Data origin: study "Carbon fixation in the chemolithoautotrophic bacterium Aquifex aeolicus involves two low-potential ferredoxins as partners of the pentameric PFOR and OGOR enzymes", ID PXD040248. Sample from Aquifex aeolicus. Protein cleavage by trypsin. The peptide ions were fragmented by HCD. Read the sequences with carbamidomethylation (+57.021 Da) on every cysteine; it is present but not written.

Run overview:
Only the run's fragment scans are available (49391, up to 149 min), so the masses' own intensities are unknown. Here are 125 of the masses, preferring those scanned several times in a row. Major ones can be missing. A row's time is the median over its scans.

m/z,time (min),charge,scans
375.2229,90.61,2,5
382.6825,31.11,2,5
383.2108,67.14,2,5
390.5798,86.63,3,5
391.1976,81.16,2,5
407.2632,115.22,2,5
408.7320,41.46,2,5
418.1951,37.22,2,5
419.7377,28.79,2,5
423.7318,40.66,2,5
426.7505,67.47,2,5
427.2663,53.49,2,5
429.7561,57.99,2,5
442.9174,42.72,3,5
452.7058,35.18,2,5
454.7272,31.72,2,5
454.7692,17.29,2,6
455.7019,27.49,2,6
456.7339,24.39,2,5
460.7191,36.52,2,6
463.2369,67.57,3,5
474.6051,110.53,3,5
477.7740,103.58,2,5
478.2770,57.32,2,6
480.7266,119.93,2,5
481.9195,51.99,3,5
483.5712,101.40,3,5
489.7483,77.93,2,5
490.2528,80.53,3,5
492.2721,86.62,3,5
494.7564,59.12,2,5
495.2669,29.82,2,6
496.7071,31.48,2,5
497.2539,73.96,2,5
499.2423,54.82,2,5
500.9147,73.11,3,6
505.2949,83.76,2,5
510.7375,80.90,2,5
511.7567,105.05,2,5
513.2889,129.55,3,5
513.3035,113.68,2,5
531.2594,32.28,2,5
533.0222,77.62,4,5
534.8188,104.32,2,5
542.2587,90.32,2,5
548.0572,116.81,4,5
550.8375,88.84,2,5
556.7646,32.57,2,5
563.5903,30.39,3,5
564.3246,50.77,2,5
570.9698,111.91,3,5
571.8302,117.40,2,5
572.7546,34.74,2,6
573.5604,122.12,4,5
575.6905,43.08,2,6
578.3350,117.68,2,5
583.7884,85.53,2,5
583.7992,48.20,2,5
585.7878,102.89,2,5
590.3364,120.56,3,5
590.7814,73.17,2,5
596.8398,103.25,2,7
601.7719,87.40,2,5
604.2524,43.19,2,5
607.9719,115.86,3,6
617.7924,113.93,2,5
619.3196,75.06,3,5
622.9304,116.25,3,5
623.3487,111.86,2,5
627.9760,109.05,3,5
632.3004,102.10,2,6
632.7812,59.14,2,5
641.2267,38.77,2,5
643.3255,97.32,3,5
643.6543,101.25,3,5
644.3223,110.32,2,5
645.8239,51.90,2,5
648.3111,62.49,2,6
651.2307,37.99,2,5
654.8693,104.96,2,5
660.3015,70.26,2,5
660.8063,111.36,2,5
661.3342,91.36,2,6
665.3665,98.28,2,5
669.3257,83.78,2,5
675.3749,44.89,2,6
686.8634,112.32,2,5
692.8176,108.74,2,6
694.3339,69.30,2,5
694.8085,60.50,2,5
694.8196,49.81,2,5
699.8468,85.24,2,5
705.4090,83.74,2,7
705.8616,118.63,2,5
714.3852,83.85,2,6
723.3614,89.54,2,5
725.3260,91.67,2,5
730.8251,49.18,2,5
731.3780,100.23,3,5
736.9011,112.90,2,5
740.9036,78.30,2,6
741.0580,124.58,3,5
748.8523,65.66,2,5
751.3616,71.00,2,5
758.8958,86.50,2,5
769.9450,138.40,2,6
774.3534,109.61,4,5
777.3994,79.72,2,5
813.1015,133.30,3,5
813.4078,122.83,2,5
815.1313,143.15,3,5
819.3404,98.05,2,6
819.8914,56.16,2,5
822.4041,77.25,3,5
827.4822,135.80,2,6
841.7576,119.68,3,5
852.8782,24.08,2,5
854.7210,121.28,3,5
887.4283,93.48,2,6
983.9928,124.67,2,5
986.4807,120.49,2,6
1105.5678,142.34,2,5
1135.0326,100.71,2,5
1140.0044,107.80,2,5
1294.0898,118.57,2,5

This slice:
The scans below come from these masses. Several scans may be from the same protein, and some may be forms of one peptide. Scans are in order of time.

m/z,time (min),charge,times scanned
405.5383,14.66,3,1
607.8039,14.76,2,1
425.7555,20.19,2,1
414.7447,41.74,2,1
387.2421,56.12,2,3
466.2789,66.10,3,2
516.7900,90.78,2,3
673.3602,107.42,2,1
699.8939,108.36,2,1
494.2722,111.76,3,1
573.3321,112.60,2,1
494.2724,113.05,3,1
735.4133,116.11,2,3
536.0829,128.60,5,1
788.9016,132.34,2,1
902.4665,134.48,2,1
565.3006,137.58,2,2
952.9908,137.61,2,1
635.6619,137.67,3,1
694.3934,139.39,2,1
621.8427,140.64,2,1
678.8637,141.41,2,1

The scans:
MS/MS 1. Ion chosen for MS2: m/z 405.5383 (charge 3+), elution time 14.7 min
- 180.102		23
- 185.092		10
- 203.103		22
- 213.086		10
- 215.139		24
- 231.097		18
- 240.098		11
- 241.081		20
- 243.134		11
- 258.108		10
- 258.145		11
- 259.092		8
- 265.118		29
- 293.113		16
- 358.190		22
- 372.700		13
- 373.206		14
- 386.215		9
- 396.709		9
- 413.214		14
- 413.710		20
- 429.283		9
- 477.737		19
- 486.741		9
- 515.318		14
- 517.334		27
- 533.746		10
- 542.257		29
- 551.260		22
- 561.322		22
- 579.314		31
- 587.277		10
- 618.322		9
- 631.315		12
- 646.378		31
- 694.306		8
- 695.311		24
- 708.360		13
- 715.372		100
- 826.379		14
Best candidate: IEEQPGREEK
Match confidence: 0.99
Annotation: y3++ = 203.103, a2 = 215.139, internal EE-CO = 231.097, internal EQ-H2O = 240.098, internal EE-H2O = 241.081, b2 = 243.134, internal EQ = 258.108, y2-H2O = 258.145, internal EE = 259.092, y6++ = 358.190, y7-H2O++ = 413.214, y7-NH3++ = 413.710, y8-H2O++ = 477.737, y8++ = 486.741, y9-H2O++ = 542.257, y9++ = 551.260, y5 = 618.322, y6 = 715.372

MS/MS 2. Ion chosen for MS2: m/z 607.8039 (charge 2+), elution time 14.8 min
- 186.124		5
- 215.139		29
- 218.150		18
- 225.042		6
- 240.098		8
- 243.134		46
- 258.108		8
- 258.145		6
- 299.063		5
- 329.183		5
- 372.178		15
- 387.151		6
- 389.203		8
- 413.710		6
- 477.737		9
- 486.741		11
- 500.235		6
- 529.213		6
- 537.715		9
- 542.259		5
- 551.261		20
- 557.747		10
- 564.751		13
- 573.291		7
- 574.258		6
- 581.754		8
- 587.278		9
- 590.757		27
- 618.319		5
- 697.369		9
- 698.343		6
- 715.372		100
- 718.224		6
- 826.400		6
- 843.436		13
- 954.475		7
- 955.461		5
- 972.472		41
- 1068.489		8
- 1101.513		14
The same neutral mass as scan 1, in a different charge state and at about the same time. Recurring here: scan 1's b2, y5, y6, y8++ and y9++.
Best candidate: IEEQPGREEK
Match confidence: 0.99
Annotation: a2 = 215.139, internal EQ-H2O = 240.098, b2 = 243.134, internal EQ = 258.108, y2-H2O = 258.145, b3 = 372.178, internal EEQ = 387.151, y7-NH3++ = 413.710, y8-H2O++ = 477.737, y8++ = 486.741, b4 = 500.235, y9-H2O++ = 542.259, y9++ = 551.261, y5 = 618.319, y6-H2O = 697.369, y6-NH3 = 698.343, y6 = 715.372, y7-NH3 = 826.400, y7 = 843.436, y8 = 972.472, b9 = 1068.489, y9 = 1101.513

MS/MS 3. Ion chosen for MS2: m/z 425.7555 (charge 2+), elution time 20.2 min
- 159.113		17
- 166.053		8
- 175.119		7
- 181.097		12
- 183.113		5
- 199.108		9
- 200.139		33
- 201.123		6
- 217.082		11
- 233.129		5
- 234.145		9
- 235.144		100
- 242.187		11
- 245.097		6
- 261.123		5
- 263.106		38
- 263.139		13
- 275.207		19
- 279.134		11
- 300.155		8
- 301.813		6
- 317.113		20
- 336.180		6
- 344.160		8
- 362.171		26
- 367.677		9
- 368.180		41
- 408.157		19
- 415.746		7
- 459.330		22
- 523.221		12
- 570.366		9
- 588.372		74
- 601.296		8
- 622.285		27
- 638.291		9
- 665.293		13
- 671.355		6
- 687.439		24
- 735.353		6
Best candidate: YVEAIKK
Match confidence: 0.95
Annotation: a2 = 235.144, b2 = 263.139, y2 = 275.207, internal VEA = 300.155, y4 = 459.330, y5-H2O = 570.366, y5 = 588.372, y6 = 687.439

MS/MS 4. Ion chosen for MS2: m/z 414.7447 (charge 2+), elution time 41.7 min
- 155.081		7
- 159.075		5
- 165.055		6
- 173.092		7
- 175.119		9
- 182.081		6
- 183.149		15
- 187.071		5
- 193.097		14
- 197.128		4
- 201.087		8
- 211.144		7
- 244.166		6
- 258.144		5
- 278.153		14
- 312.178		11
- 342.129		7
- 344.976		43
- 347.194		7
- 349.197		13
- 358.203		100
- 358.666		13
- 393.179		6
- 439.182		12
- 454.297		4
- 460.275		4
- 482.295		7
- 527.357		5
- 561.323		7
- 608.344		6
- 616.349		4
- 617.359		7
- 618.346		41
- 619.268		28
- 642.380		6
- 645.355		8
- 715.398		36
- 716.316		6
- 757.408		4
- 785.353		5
Best candidate: LPGTIAEK
Match confidence: 0.99
Annotation: internal PG = 155.081, internal GT = 159.075, internal AE-CO = 173.092, a2 = 183.149, internal AE = 201.087, b2 = 211.144, y2-H2O = 258.144, y3 = 347.194, y7-H2O++ = 349.197, y7++ = 358.203, y4 = 460.275, b5 = 482.295, y5 = 561.323, y6 = 618.346, y7 = 715.398

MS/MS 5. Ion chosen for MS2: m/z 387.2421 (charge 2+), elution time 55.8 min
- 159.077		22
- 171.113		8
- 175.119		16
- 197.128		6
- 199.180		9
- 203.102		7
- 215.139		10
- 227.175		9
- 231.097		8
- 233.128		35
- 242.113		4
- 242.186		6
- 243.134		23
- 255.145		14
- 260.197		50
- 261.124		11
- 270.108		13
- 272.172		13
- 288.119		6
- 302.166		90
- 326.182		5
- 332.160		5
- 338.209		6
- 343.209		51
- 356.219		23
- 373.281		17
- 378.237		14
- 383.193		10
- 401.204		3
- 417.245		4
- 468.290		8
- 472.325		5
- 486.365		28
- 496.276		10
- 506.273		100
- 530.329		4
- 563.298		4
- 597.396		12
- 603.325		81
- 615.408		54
Best candidate: GTELIIK
Match confidence: 0.98
Annotation: b2 = 159.077, y2-H2O = 242.186, y2 = 260.197, b3-H2O = 270.108, b3 = 288.119, internal ELI-H2O = 338.209, internal ELI = 356.219, y3 = 373.281, precursor-H2O++ = 378.237, b4-H2O = 383.193, b4 = 401.204, y4 = 486.365, b5-H2O = 496.276, y5-H2O = 597.396, y5 = 615.408

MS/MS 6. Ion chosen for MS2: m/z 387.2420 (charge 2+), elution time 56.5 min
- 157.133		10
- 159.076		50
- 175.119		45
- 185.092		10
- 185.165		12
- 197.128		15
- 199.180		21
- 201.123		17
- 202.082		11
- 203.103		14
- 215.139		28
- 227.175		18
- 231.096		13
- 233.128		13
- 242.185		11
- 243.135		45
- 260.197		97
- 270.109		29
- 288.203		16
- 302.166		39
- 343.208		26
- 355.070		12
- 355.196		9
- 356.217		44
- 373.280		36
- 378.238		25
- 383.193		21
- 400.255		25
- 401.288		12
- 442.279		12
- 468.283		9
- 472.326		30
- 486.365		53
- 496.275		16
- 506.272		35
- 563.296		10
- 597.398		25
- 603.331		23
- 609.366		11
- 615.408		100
Same precursor as scan 5. Recurring here: scan 5's b2, y2, y3, y4 and y5.
Best candidate: GTELIIK
Match confidence: 0.95
Annotation: b2 = 159.076, internal LI-CO = 199.180, internal TE-CO = 203.103, internal EL-CO = 215.139, internal LI = 227.175, internal TE = 231.096, y2-H2O = 242.185, internal EL = 243.135, y2 = 260.197, b3-H2O = 270.109, internal ELI = 356.217, y3 = 373.280, precursor-H2O++ = 378.238, b4-H2O = 383.193, y4 = 486.365, b5-H2O = 496.275, y5-H2O = 597.398, b6-H2O = 609.366, y5 = 615.408

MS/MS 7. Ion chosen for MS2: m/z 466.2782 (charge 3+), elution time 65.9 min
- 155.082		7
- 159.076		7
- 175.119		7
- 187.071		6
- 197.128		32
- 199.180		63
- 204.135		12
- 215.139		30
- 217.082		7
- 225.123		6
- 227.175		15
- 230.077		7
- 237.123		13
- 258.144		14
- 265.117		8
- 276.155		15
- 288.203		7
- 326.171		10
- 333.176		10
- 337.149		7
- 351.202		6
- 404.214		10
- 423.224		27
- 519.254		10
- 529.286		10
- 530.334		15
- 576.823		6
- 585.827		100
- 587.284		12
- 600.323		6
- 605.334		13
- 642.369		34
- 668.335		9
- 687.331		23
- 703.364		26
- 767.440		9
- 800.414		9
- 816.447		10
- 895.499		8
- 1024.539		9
Best candidate: IILTRPAVEAGEK
Match confidence: 0.99
Annotation: internal GE-CO = 159.076, internal GE = 187.071, internal LT-H2O = 197.128, a2 = 199.180, internal LT = 215.139, b2 = 227.175, y2-H2O = 258.144, y2 = 276.155, y3 = 333.176, y4 = 404.214, y10++ = 529.286, y11-H2O++ = 576.823, y11++ = 585.827, y12++ = 642.369, y7 = 703.364, y8 = 800.414

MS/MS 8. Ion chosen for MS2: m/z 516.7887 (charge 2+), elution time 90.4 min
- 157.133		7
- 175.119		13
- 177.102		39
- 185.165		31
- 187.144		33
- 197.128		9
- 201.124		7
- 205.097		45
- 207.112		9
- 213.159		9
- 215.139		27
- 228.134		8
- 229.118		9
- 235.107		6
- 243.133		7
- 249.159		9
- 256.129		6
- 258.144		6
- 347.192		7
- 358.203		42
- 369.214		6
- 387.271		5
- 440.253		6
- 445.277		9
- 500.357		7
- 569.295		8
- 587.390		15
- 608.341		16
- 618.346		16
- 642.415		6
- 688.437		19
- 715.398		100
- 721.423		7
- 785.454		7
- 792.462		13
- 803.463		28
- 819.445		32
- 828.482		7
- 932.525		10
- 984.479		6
Against scan 4, the neutral mass is about 204.09 Da heavier. Shared peaks include that scan's y3, y6, y7 and y7++.
Best candidate: GFLPGTIAEK
Match confidence: 0.75
Annotation: a2 = 177.102, internal TI-CO = 187.144, internal TI-H2O = 197.128, b2 = 205.097, internal TI = 215.139, internal PGT = 256.129, y2-H2O = 258.144, y3 = 347.192, y7++ = 358.203, internal LPGT = 369.214, internal PGTIA = 440.253, internal PGTIAE = 569.295, y6 = 618.346, y7 = 715.398, y8 = 828.482

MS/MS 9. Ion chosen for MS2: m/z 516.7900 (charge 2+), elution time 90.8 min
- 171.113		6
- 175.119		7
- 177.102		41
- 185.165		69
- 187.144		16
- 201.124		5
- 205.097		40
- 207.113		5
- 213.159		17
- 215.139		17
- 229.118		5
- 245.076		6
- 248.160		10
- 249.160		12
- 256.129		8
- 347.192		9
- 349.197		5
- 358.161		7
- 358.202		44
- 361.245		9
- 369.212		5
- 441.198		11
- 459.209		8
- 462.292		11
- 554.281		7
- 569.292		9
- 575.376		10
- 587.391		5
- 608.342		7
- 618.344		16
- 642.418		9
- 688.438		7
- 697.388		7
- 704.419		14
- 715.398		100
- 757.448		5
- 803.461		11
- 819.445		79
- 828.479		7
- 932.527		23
Against scan 4, this peptide measures about 204.09 Da heavier. The peaks in common include that scan's y3, y6, y7 and y7++.
Best candidate: GFLPGTIAEK
Match confidence: 0.80
Annotation: a2 = 177.102, b2 = 205.097, internal PGT = 256.129, y3 = 347.192, y7-H2O++ = 349.197, y7++ = 358.202, internal LPGT = 369.212, internal PGTIAE = 569.292, y6 = 618.344, y7-H2O = 697.388, y7 = 715.398, y8 = 828.479

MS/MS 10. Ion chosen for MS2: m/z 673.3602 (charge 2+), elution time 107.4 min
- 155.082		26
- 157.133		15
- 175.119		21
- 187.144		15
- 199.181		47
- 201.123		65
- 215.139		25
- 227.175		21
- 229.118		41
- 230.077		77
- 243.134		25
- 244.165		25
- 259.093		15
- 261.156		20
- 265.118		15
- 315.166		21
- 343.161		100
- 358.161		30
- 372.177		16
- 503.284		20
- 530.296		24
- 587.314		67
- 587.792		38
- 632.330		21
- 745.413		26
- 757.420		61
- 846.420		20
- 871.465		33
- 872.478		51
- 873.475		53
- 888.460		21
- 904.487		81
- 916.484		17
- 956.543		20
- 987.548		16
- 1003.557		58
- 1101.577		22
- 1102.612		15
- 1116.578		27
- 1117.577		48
Best candidate: NDIVFGIGPAGTGK
Match confidence: 0.90
Annotation: b2 = 230.077, a3 = 315.166, b3 = 343.161, y6 = 530.296, y7 = 587.314, y9 = 757.420, y10 = 904.487, y11 = 1003.557

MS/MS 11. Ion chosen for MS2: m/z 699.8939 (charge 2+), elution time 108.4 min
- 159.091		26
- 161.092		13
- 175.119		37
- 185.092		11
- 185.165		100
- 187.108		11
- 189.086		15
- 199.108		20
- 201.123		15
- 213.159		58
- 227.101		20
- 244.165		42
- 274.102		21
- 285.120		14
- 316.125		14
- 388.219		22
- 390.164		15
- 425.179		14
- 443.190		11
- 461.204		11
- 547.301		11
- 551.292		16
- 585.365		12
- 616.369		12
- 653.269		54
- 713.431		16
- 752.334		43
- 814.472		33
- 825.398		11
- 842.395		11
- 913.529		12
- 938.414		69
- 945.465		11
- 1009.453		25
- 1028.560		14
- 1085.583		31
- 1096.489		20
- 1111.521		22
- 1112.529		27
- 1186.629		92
Best candidate: VITGDVTQIDLPK
Match confidence: 0.99
Annotation: a2 = 185.165, b2 = 213.159, y2 = 244.165, internal TGD = 274.102, y5 = 585.365, y7 = 814.472, y8 = 913.529, y9 = 1028.560, y10 = 1085.583, y11 = 1186.629

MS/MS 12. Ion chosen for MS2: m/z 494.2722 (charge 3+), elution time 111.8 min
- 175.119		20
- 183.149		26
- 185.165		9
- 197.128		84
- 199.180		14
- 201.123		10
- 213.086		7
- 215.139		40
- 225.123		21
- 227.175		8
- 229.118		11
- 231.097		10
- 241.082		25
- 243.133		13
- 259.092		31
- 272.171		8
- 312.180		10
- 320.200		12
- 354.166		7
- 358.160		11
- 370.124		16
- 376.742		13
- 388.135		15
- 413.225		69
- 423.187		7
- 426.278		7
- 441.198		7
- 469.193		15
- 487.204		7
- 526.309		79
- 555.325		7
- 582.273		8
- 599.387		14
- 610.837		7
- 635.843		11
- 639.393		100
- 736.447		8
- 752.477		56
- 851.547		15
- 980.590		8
Best candidate: ELEEEVILITHR
Match confidence: 0.99
Annotation: y1 = 175.119, internal IL-CO = 199.180, internal EV-CO = 201.123, a2 = 215.139, b2-H2O = 225.123, internal IL = 227.175, internal EV = 229.118, internal EE-CO = 231.097, internal EE-H2O = 241.082, b2 = 243.133, internal EE = 259.092, y2 = 312.180, y5++ = 320.200, b3-H2O = 354.166, internal EEV = 358.160, internal EEE-H2O = 370.124, y6++ = 376.742, internal EEE = 388.135, y3 = 413.225, y7++ = 426.278, internal EEEV = 487.204, y4 = 526.309, y9++ = 555.325, y10-H2O++ = 610.837, y5 = 639.393, y6 = 752.477, y7 = 851.547, y8 = 980.590

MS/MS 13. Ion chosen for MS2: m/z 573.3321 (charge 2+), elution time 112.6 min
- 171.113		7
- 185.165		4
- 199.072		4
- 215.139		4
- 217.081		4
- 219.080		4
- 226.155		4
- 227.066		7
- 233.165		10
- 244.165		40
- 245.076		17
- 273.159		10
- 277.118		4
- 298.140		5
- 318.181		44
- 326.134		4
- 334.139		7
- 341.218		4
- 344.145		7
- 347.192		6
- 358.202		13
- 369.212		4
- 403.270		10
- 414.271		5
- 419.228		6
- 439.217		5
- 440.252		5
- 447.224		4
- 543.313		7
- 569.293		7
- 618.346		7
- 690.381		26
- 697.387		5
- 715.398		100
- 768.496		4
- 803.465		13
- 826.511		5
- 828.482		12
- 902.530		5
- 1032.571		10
Against scan 4, the neutral mass is about 317.17 Da heavier. The peaks in common include that scan's y3, y6, y7 and y7++.
Best candidate: LGFLPGTIAEK
Match confidence: 0.99
Annotation: b2 = 171.113, internal TI = 215.139, b3 = 318.181, y3 = 347.192, y7++ = 358.202, internal LPGT = 369.212, internal PGTIA = 440.252, y5-H2O = 543.313, internal PGTIAE = 569.293, y6 = 618.346, y7-H2O = 697.387, y7 = 715.398, y8 = 828.482, y10 = 1032.571
Probable co-eluting peptide: EDVIFEGIPK, charge 2, m/z 573.81; its peaks: y2 = 244.165, b2 = 245.076, b3 = 344.145, y4 = 414.271, y6 = 690.381, y7 = 803.465, y8 = 902.530

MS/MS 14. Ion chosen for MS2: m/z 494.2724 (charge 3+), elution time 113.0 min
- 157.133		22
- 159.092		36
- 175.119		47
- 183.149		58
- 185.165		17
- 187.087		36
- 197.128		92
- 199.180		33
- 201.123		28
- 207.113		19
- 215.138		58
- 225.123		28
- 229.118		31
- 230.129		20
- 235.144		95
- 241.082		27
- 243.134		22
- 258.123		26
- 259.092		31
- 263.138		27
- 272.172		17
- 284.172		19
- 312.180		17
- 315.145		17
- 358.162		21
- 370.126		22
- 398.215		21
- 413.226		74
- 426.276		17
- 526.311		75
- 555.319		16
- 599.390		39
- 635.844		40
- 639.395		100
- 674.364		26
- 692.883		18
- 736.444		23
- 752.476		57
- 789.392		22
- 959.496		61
The same precursor as scan 12. Recurring here: scan 12's y1, y2, y3, y4, y5, y6, y7++ and y9++.
Best candidate: ELEEEVILITHR
Match confidence: 0.99
Annotation: y1 = 175.119, a2 = 215.138, b2-H2O = 225.123, b2 = 243.134, y2 = 312.180, internal EEV = 358.162, y3 = 413.226, y7++ = 426.276, y4 = 526.311, y9++ = 555.319, y5 = 639.395, y6 = 752.476

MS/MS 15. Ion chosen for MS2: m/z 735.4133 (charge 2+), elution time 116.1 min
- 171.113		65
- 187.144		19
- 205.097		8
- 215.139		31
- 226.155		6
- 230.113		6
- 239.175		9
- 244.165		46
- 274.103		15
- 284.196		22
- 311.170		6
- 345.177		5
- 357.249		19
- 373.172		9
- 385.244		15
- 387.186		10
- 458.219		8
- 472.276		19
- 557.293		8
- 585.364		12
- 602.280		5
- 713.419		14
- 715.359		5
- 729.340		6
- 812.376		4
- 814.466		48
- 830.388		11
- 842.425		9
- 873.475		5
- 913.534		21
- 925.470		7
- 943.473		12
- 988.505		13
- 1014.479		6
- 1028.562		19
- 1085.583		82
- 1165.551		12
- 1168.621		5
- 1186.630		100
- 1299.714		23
Compared with scan 11, the neutral mass is about 71.04 Da heavier. Recurring here: that scan's y2, y5, y7, y8, y9, y10 and y11. Shifted by that mass: that scan's b2 to 284.196 (b3 here).
Best candidate: AVITGDVTQIDLPK
Match confidence: 0.99
Annotation: b2 = 171.113, internal IT-CO = 187.144, internal IT = 215.139, y2-H2O = 226.155, internal TQ = 230.113, y2 = 244.165, internal TGD = 274.103, b3 = 284.196, y3 = 357.249, internal TGDV = 373.172, b4 = 385.244, internal ITGD = 387.186, y4 = 472.276, b6 = 557.293, y5 = 585.364, y6 = 713.419, y7 = 814.466, y8 = 913.534, y9 = 1028.562, y10 = 1085.583, y11-H2O = 1168.621, y11 = 1186.630, y12 = 1299.714

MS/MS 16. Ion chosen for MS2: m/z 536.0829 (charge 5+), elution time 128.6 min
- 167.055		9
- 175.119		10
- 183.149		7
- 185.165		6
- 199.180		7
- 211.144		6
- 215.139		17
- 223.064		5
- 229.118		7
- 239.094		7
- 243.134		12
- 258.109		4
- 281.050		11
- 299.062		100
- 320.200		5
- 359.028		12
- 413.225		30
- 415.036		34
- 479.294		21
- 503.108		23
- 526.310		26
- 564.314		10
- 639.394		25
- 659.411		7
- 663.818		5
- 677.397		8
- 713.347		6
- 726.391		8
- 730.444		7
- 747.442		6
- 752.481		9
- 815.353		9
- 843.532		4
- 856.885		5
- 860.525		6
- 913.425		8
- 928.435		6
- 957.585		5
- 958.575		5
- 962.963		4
Relative to scan 14, the neutral mass is about 1195.58 Da heavier. The peaks in common include scan 14's y1, y3, y4, y5 and y6.
Best candidate: IEEQPGREEKELEEEVILITHR
Match confidence: 0.90
Annotation: y1 = 175.119, a2 = 215.139, b2 = 243.134, y5++ = 320.200, y3 = 413.225, y4 = 526.310, y5 = 639.394, y18+++ = 726.391, y6 = 752.481, b15++ = 913.425, b16++ = 962.963

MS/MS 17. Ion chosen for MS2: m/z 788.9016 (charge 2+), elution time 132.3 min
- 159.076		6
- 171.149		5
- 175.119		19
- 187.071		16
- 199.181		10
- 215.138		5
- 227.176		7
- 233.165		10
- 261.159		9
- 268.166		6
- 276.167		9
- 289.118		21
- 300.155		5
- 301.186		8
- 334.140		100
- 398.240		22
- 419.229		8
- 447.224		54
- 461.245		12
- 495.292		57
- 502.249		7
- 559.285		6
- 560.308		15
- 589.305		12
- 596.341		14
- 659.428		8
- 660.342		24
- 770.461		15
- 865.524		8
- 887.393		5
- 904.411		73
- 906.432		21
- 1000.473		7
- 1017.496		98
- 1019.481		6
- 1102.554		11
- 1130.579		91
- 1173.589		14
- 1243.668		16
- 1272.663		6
Best candidate: DAFIILDEAQNATR
Match confidence: 0.99
Annotation: a2 = 159.076, y1 = 175.119, b2 = 187.071, internal II-CO = 199.181, internal II = 227.176, internal FI-CO = 233.165, internal FI = 261.159, y2 = 276.167, b3 = 334.140, a4 = 419.229, b4 = 447.224, y4 = 461.245, b5 = 560.308, y5 = 589.305, y6 = 660.342, y8-NH3 = 887.393, y8 = 904.411, y9-NH3 = 1000.473, y9 = 1017.496, y10 = 1130.579, y11 = 1243.668

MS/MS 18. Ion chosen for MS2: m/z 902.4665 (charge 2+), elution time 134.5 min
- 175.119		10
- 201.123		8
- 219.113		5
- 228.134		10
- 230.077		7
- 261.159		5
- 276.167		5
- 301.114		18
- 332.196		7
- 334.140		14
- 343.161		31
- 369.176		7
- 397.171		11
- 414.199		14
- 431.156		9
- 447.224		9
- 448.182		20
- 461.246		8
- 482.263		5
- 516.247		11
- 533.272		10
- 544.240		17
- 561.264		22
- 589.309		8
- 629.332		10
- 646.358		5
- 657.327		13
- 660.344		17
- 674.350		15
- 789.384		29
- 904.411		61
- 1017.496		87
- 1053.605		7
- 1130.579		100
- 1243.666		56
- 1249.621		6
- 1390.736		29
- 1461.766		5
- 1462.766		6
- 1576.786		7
Relative to scan 17, this peptide measures about 227.13 Da heavier. Recurring here: scan 17's y2, y4, y5, y6, y8, y9, y10 and y11. Moved by the same mass: scan 17's b2 to 414.199 (b4 here), b3 to 561.264 (b5 here), b4 to 674.350 (b6 here).
Best candidate: LNDAFIILDEAQNATR
Match confidence: 0.98
Annotation: y1 = 175.119, internal AF = 219.113, b2 = 228.134, internal ND = 230.077, internal FI = 261.159, y2 = 276.167, internal NDA = 301.114, internal AFI = 332.196, internal DAF = 334.140, b3 = 343.161, b4-NH3 = 397.171, b4 = 414.199, internal DAFI = 447.224, internal NDAF = 448.182, y4 = 461.246, a5 = 533.272, b5-NH3 = 544.240, b5 = 561.264, y5 = 589.309, a6 = 646.358, b6-NH3 = 657.327, y6 = 660.344, b6 = 674.350, y7 = 789.384, y8 = 904.411, y9 = 1017.496, y10 = 1130.579, y11 = 1243.666, y12 = 1390.736, y13 = 1461.766, y13 13C = 1462.766, y14 = 1576.786

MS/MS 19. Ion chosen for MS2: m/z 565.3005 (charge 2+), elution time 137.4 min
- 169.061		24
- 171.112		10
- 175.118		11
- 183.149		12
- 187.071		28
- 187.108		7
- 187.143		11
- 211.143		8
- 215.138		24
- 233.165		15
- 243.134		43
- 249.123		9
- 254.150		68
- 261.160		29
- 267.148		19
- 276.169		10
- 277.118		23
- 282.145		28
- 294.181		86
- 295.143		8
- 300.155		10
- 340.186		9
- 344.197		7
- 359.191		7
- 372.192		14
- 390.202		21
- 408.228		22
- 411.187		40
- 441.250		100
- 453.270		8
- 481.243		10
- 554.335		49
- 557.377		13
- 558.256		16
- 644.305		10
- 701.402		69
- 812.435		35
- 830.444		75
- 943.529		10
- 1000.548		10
Best candidate: EGIEFIFFK
Match confidence: 0.99
Annotation: b2-H2O = 169.061, internal GI = 171.112, b2 = 187.071, internal IE-CO = 215.138, internal FI-CO = 233.165, internal IE = 243.134, internal EF-CO = 249.123, internal FI = 261.160, internal FF-CO = 267.148, y2-H2O = 276.169, internal EF = 277.118, b3-H2O = 282.145, y2 = 294.181, internal FF = 295.143, b3 = 300.155, internal IEF-H2O = 372.192, internal IEF = 390.202, internal FIF = 408.228, b4-H2O = 411.187, y3 = 441.250, y4 = 554.335, b5-H2O = 558.256, y5 = 701.402, y6-H2O = 812.435, y6 = 830.444, y7 = 943.529, y8 = 1000.548

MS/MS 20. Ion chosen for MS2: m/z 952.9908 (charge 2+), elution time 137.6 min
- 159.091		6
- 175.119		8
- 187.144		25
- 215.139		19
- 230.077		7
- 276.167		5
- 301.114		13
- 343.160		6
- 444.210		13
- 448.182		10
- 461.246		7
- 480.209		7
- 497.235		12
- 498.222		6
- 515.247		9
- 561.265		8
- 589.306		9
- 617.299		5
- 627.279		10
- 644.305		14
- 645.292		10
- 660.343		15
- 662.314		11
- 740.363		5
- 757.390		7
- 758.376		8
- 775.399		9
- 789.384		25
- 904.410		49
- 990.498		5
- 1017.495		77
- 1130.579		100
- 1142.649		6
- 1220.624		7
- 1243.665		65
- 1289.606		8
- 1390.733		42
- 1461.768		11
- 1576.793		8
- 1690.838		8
Against scan 18, this peptide measures about 101.05 Da heavier. The peaks in common include that scan's y7, y8, y9, y10, y11, y12, y13 and y14. Shifted by that mass: scan 18's b3 to 444.210 (b4 here), b4 to 515.247 (b5 here), b5 to 662.314 (b6 here), b6 to 775.399 (b7 here).
Best candidate: TLNDAFIILDEAQNATR
Match confidence: 0.99
Annotation: y1 = 175.119, a2 = 187.144, b2 = 215.139, internal ND = 230.077, y2 = 276.167, internal NDA = 301.114, internal LND = 343.160, b4 = 444.210, internal NDAF = 448.182, y4 = 461.246, b5-H2O = 497.235, b5-NH3 = 498.222, b5 = 515.247, y5 = 589.306, b6-H2O = 644.305, b6-NH3 = 645.292, y6 = 660.343, b6 = 662.314, b7-H2O = 757.390, b7-NH3 = 758.376, b7 = 775.399, y7 = 789.384, y8 = 904.410, y9 = 1017.495, y10 = 1130.579, y11 = 1243.665, y12 = 1390.733, y13 = 1461.768, y14 = 1576.793, y15 = 1690.838

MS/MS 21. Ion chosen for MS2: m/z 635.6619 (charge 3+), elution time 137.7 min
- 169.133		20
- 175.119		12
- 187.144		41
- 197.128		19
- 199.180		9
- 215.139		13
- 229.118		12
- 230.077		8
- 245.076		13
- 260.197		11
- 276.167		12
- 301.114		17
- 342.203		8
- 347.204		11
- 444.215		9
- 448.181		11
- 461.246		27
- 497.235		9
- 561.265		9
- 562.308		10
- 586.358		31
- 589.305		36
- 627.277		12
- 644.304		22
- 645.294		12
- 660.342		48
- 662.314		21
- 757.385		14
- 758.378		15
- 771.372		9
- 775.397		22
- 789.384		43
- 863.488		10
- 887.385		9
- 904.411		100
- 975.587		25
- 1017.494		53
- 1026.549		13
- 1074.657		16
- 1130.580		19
Same neutral mass as scan 20, at another charge and at about the same time. Recurring here: that scan's y2, y4, y5, y6, y7, y8, y9 and y10.
Best candidate: TLNDAFIILDEAQNATR
Match confidence: 0.99
Annotation: y1 = 175.119, a2 = 187.144, b2-H2O = 197.128, b2 = 215.139, internal LD = 229.118, internal ND = 230.077, internal DE = 245.076, y2 = 276.167, internal NDA = 301.114, internal ILD = 342.203, y3 = 347.204, internal NDAF = 448.181, y4 = 461.246, b5-H2O = 497.235, y5 = 589.305, b6-H2O = 644.304, b6-NH3 = 645.294, y6 = 660.342, b6 = 662.314, b7-H2O = 757.385, b7-NH3 = 758.378, y7-H2O = 771.372, b7 = 775.397, y7 = 789.384, y8-NH3 = 887.385, y8 = 904.411, y9 = 1017.494, y10 = 1130.580

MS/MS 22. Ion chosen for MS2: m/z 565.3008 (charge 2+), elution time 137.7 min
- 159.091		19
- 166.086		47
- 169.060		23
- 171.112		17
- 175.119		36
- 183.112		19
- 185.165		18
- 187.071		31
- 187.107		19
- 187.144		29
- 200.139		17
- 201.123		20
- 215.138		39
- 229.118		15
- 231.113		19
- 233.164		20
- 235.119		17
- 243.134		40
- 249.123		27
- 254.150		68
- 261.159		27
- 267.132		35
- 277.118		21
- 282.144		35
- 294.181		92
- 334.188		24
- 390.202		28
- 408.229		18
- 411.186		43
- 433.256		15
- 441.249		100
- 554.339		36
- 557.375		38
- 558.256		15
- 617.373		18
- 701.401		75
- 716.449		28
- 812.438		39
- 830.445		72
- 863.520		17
Same precursor as scan 19 and at about the same time. Shared peaks include scan 19's b2, y2, y3, y4, y5 and y6.
Best candidate: EGIEFIFFK
Match confidence: 0.99
Annotation: b2-H2O = 169.060, internal GI = 171.112, b2 = 187.071, internal IE-CO = 215.138, internal FI-CO = 233.164, internal IE = 243.134, internal EF-CO = 249.123, internal FI = 261.159, internal EF = 277.118, b3-H2O = 282.144, y2 = 294.181, internal IEF = 390.202, internal FIF = 408.229, b4-H2O = 411.186, y3 = 441.249, y4 = 554.339, b5-H2O = 558.256, y5 = 701.401, y6-H2O = 812.438, y6 = 830.445

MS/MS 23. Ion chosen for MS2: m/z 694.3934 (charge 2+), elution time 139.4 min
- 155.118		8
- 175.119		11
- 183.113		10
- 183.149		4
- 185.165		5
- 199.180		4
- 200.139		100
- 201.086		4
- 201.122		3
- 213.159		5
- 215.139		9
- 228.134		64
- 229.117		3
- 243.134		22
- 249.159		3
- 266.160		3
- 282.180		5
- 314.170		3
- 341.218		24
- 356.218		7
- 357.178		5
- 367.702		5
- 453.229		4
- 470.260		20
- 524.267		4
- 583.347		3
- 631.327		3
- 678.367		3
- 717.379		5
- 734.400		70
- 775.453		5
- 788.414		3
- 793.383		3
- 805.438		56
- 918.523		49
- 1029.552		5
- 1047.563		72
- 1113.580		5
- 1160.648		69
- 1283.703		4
Best candidate: NIIEIAPLAFMR
Match confidence: 0.99
Annotation: y1 = 175.119, a2 = 200.139, internal IE-CO = 215.139, b2 = 228.134, internal IE = 243.134, internal IAP = 282.180, internal EIA = 314.170, b3 = 341.218, internal IIE = 356.218, y6++ = 367.702, y3 = 453.229, b4 = 470.260, y4 = 524.267, b5 = 583.347, y6-NH3 = 717.379, y6 = 734.400, y7-NH3 = 788.414, y7 = 805.438, y8 = 918.523, y9-H2O = 1029.552, y9 = 1047.563, y10 = 1160.648

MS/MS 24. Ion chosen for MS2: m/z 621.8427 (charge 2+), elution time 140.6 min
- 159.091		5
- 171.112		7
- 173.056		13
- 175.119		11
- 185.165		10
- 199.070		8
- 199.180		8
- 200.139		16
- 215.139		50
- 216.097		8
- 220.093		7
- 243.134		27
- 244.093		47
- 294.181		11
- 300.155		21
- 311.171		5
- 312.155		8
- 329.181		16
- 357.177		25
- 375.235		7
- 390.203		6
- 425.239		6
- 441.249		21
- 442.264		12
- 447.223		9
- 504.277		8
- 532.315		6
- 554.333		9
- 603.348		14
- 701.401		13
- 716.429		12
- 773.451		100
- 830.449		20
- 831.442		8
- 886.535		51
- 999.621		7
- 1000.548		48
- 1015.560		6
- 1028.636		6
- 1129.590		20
Compared with scan 22, this peptide measures about 113.08 Da heavier. The peaks in common include scan 22's y2, y3, y4, y5 and y6. Moved by the same mass: that scan's b2 to 300.155 (b3 here).
Best candidate: IEGIEFIFFK
Match confidence: 0.99
Annotation: a2 = 215.139, b2 = 243.134, y2 = 294.181, b3 = 300.155, internal IEF = 390.203, y3 = 441.249, internal GIEF = 447.223, y4 = 554.333, y5 = 701.401, y6 = 830.449, y8 = 1000.548, y9 = 1129.590

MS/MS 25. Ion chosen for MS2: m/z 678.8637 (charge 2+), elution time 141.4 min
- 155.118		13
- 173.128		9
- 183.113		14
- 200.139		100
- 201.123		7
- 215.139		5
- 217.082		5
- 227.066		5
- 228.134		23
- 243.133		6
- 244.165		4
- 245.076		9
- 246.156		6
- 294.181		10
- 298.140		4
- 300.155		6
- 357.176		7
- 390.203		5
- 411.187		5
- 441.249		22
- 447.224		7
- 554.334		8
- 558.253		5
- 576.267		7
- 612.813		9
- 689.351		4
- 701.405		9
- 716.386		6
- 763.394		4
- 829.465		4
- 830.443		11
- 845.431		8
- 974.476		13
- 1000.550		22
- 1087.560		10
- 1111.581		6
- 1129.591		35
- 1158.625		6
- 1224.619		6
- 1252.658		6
Against scan 24, this peptide measures about 114.04 Da heavier. The peaks in common include scan 24's y2, y3, y4, y5, y6, y8 and y9. Shifted by that mass: scan 24's b2 to 357.176 (b3 here).
Best candidate: NIEGIEFIFFK
Match confidence: 0.99
Annotation: a2 = 200.139, internal IE-CO = 215.139, b2 = 228.134, internal IE = 243.133, y2 = 294.181, internal IEG = 300.155, b3 = 357.176, internal IEF = 390.203, y3 = 441.249, internal GIEF = 447.224, y4 = 554.334, y5 = 701.405, y6 = 830.443, y8 = 1000.550, y9-H2O = 1111.581, y9 = 1129.591

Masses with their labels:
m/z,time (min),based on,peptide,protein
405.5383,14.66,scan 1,IEEQPGREEK,phoH
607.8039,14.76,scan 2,IEEQPGREEK,phoH
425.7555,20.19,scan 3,YVEAIKK,phoH
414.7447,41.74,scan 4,LPGTIAEK,phoH
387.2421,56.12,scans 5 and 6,GTELIIK,phoH
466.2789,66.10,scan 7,IILTRPAVEAGEK,phoH
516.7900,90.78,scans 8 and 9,GFLPGTIAEK (uncertain),"phoH, if the peptide is right"
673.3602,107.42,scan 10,NDIVFGIGPAGTGK,phoH
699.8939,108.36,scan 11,VITGDVTQIDLPK,phoH
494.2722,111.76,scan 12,ELEEEVILITHR,phoH
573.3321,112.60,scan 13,LGFLPGTIAEK,phoH
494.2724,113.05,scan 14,ELEEEVILITHR,phoH
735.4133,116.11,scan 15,AVITGDVTQIDLPK,phoH
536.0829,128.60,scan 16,IEEQPGREEKELEEEVILITHR,phoH
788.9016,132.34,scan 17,DAFIILDEAQNATR,phoH
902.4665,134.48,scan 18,LNDAFIILDEAQNATR,phoH
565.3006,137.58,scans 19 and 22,EGIEFIFFK,phoH
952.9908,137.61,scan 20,TLNDAFIILDEAQNATR,phoH
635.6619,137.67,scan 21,TLNDAFIILDEAQNATR,phoH
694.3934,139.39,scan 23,NIIEIAPLAFMR,phoH
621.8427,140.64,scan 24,IEGIEFIFFK,phoH
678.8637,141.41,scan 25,NIEGIEFIFFK,phoH

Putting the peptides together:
- Scans 1, 2, 3, 4, 5, 6, 7, 10, 11, 12, 13, 14, 15, 16, 17, 18, 19, 20, 21, 22, 23, 24 and 25: 18 peptides of PhoH-like protein (phoH, O67366). These scans cover residues 45-51, 97-118, 132-152, 172-195, 223-234, 237-253, 269-282 and 297-307 of its 348 residues. Scans 8 and 9 may belong here too.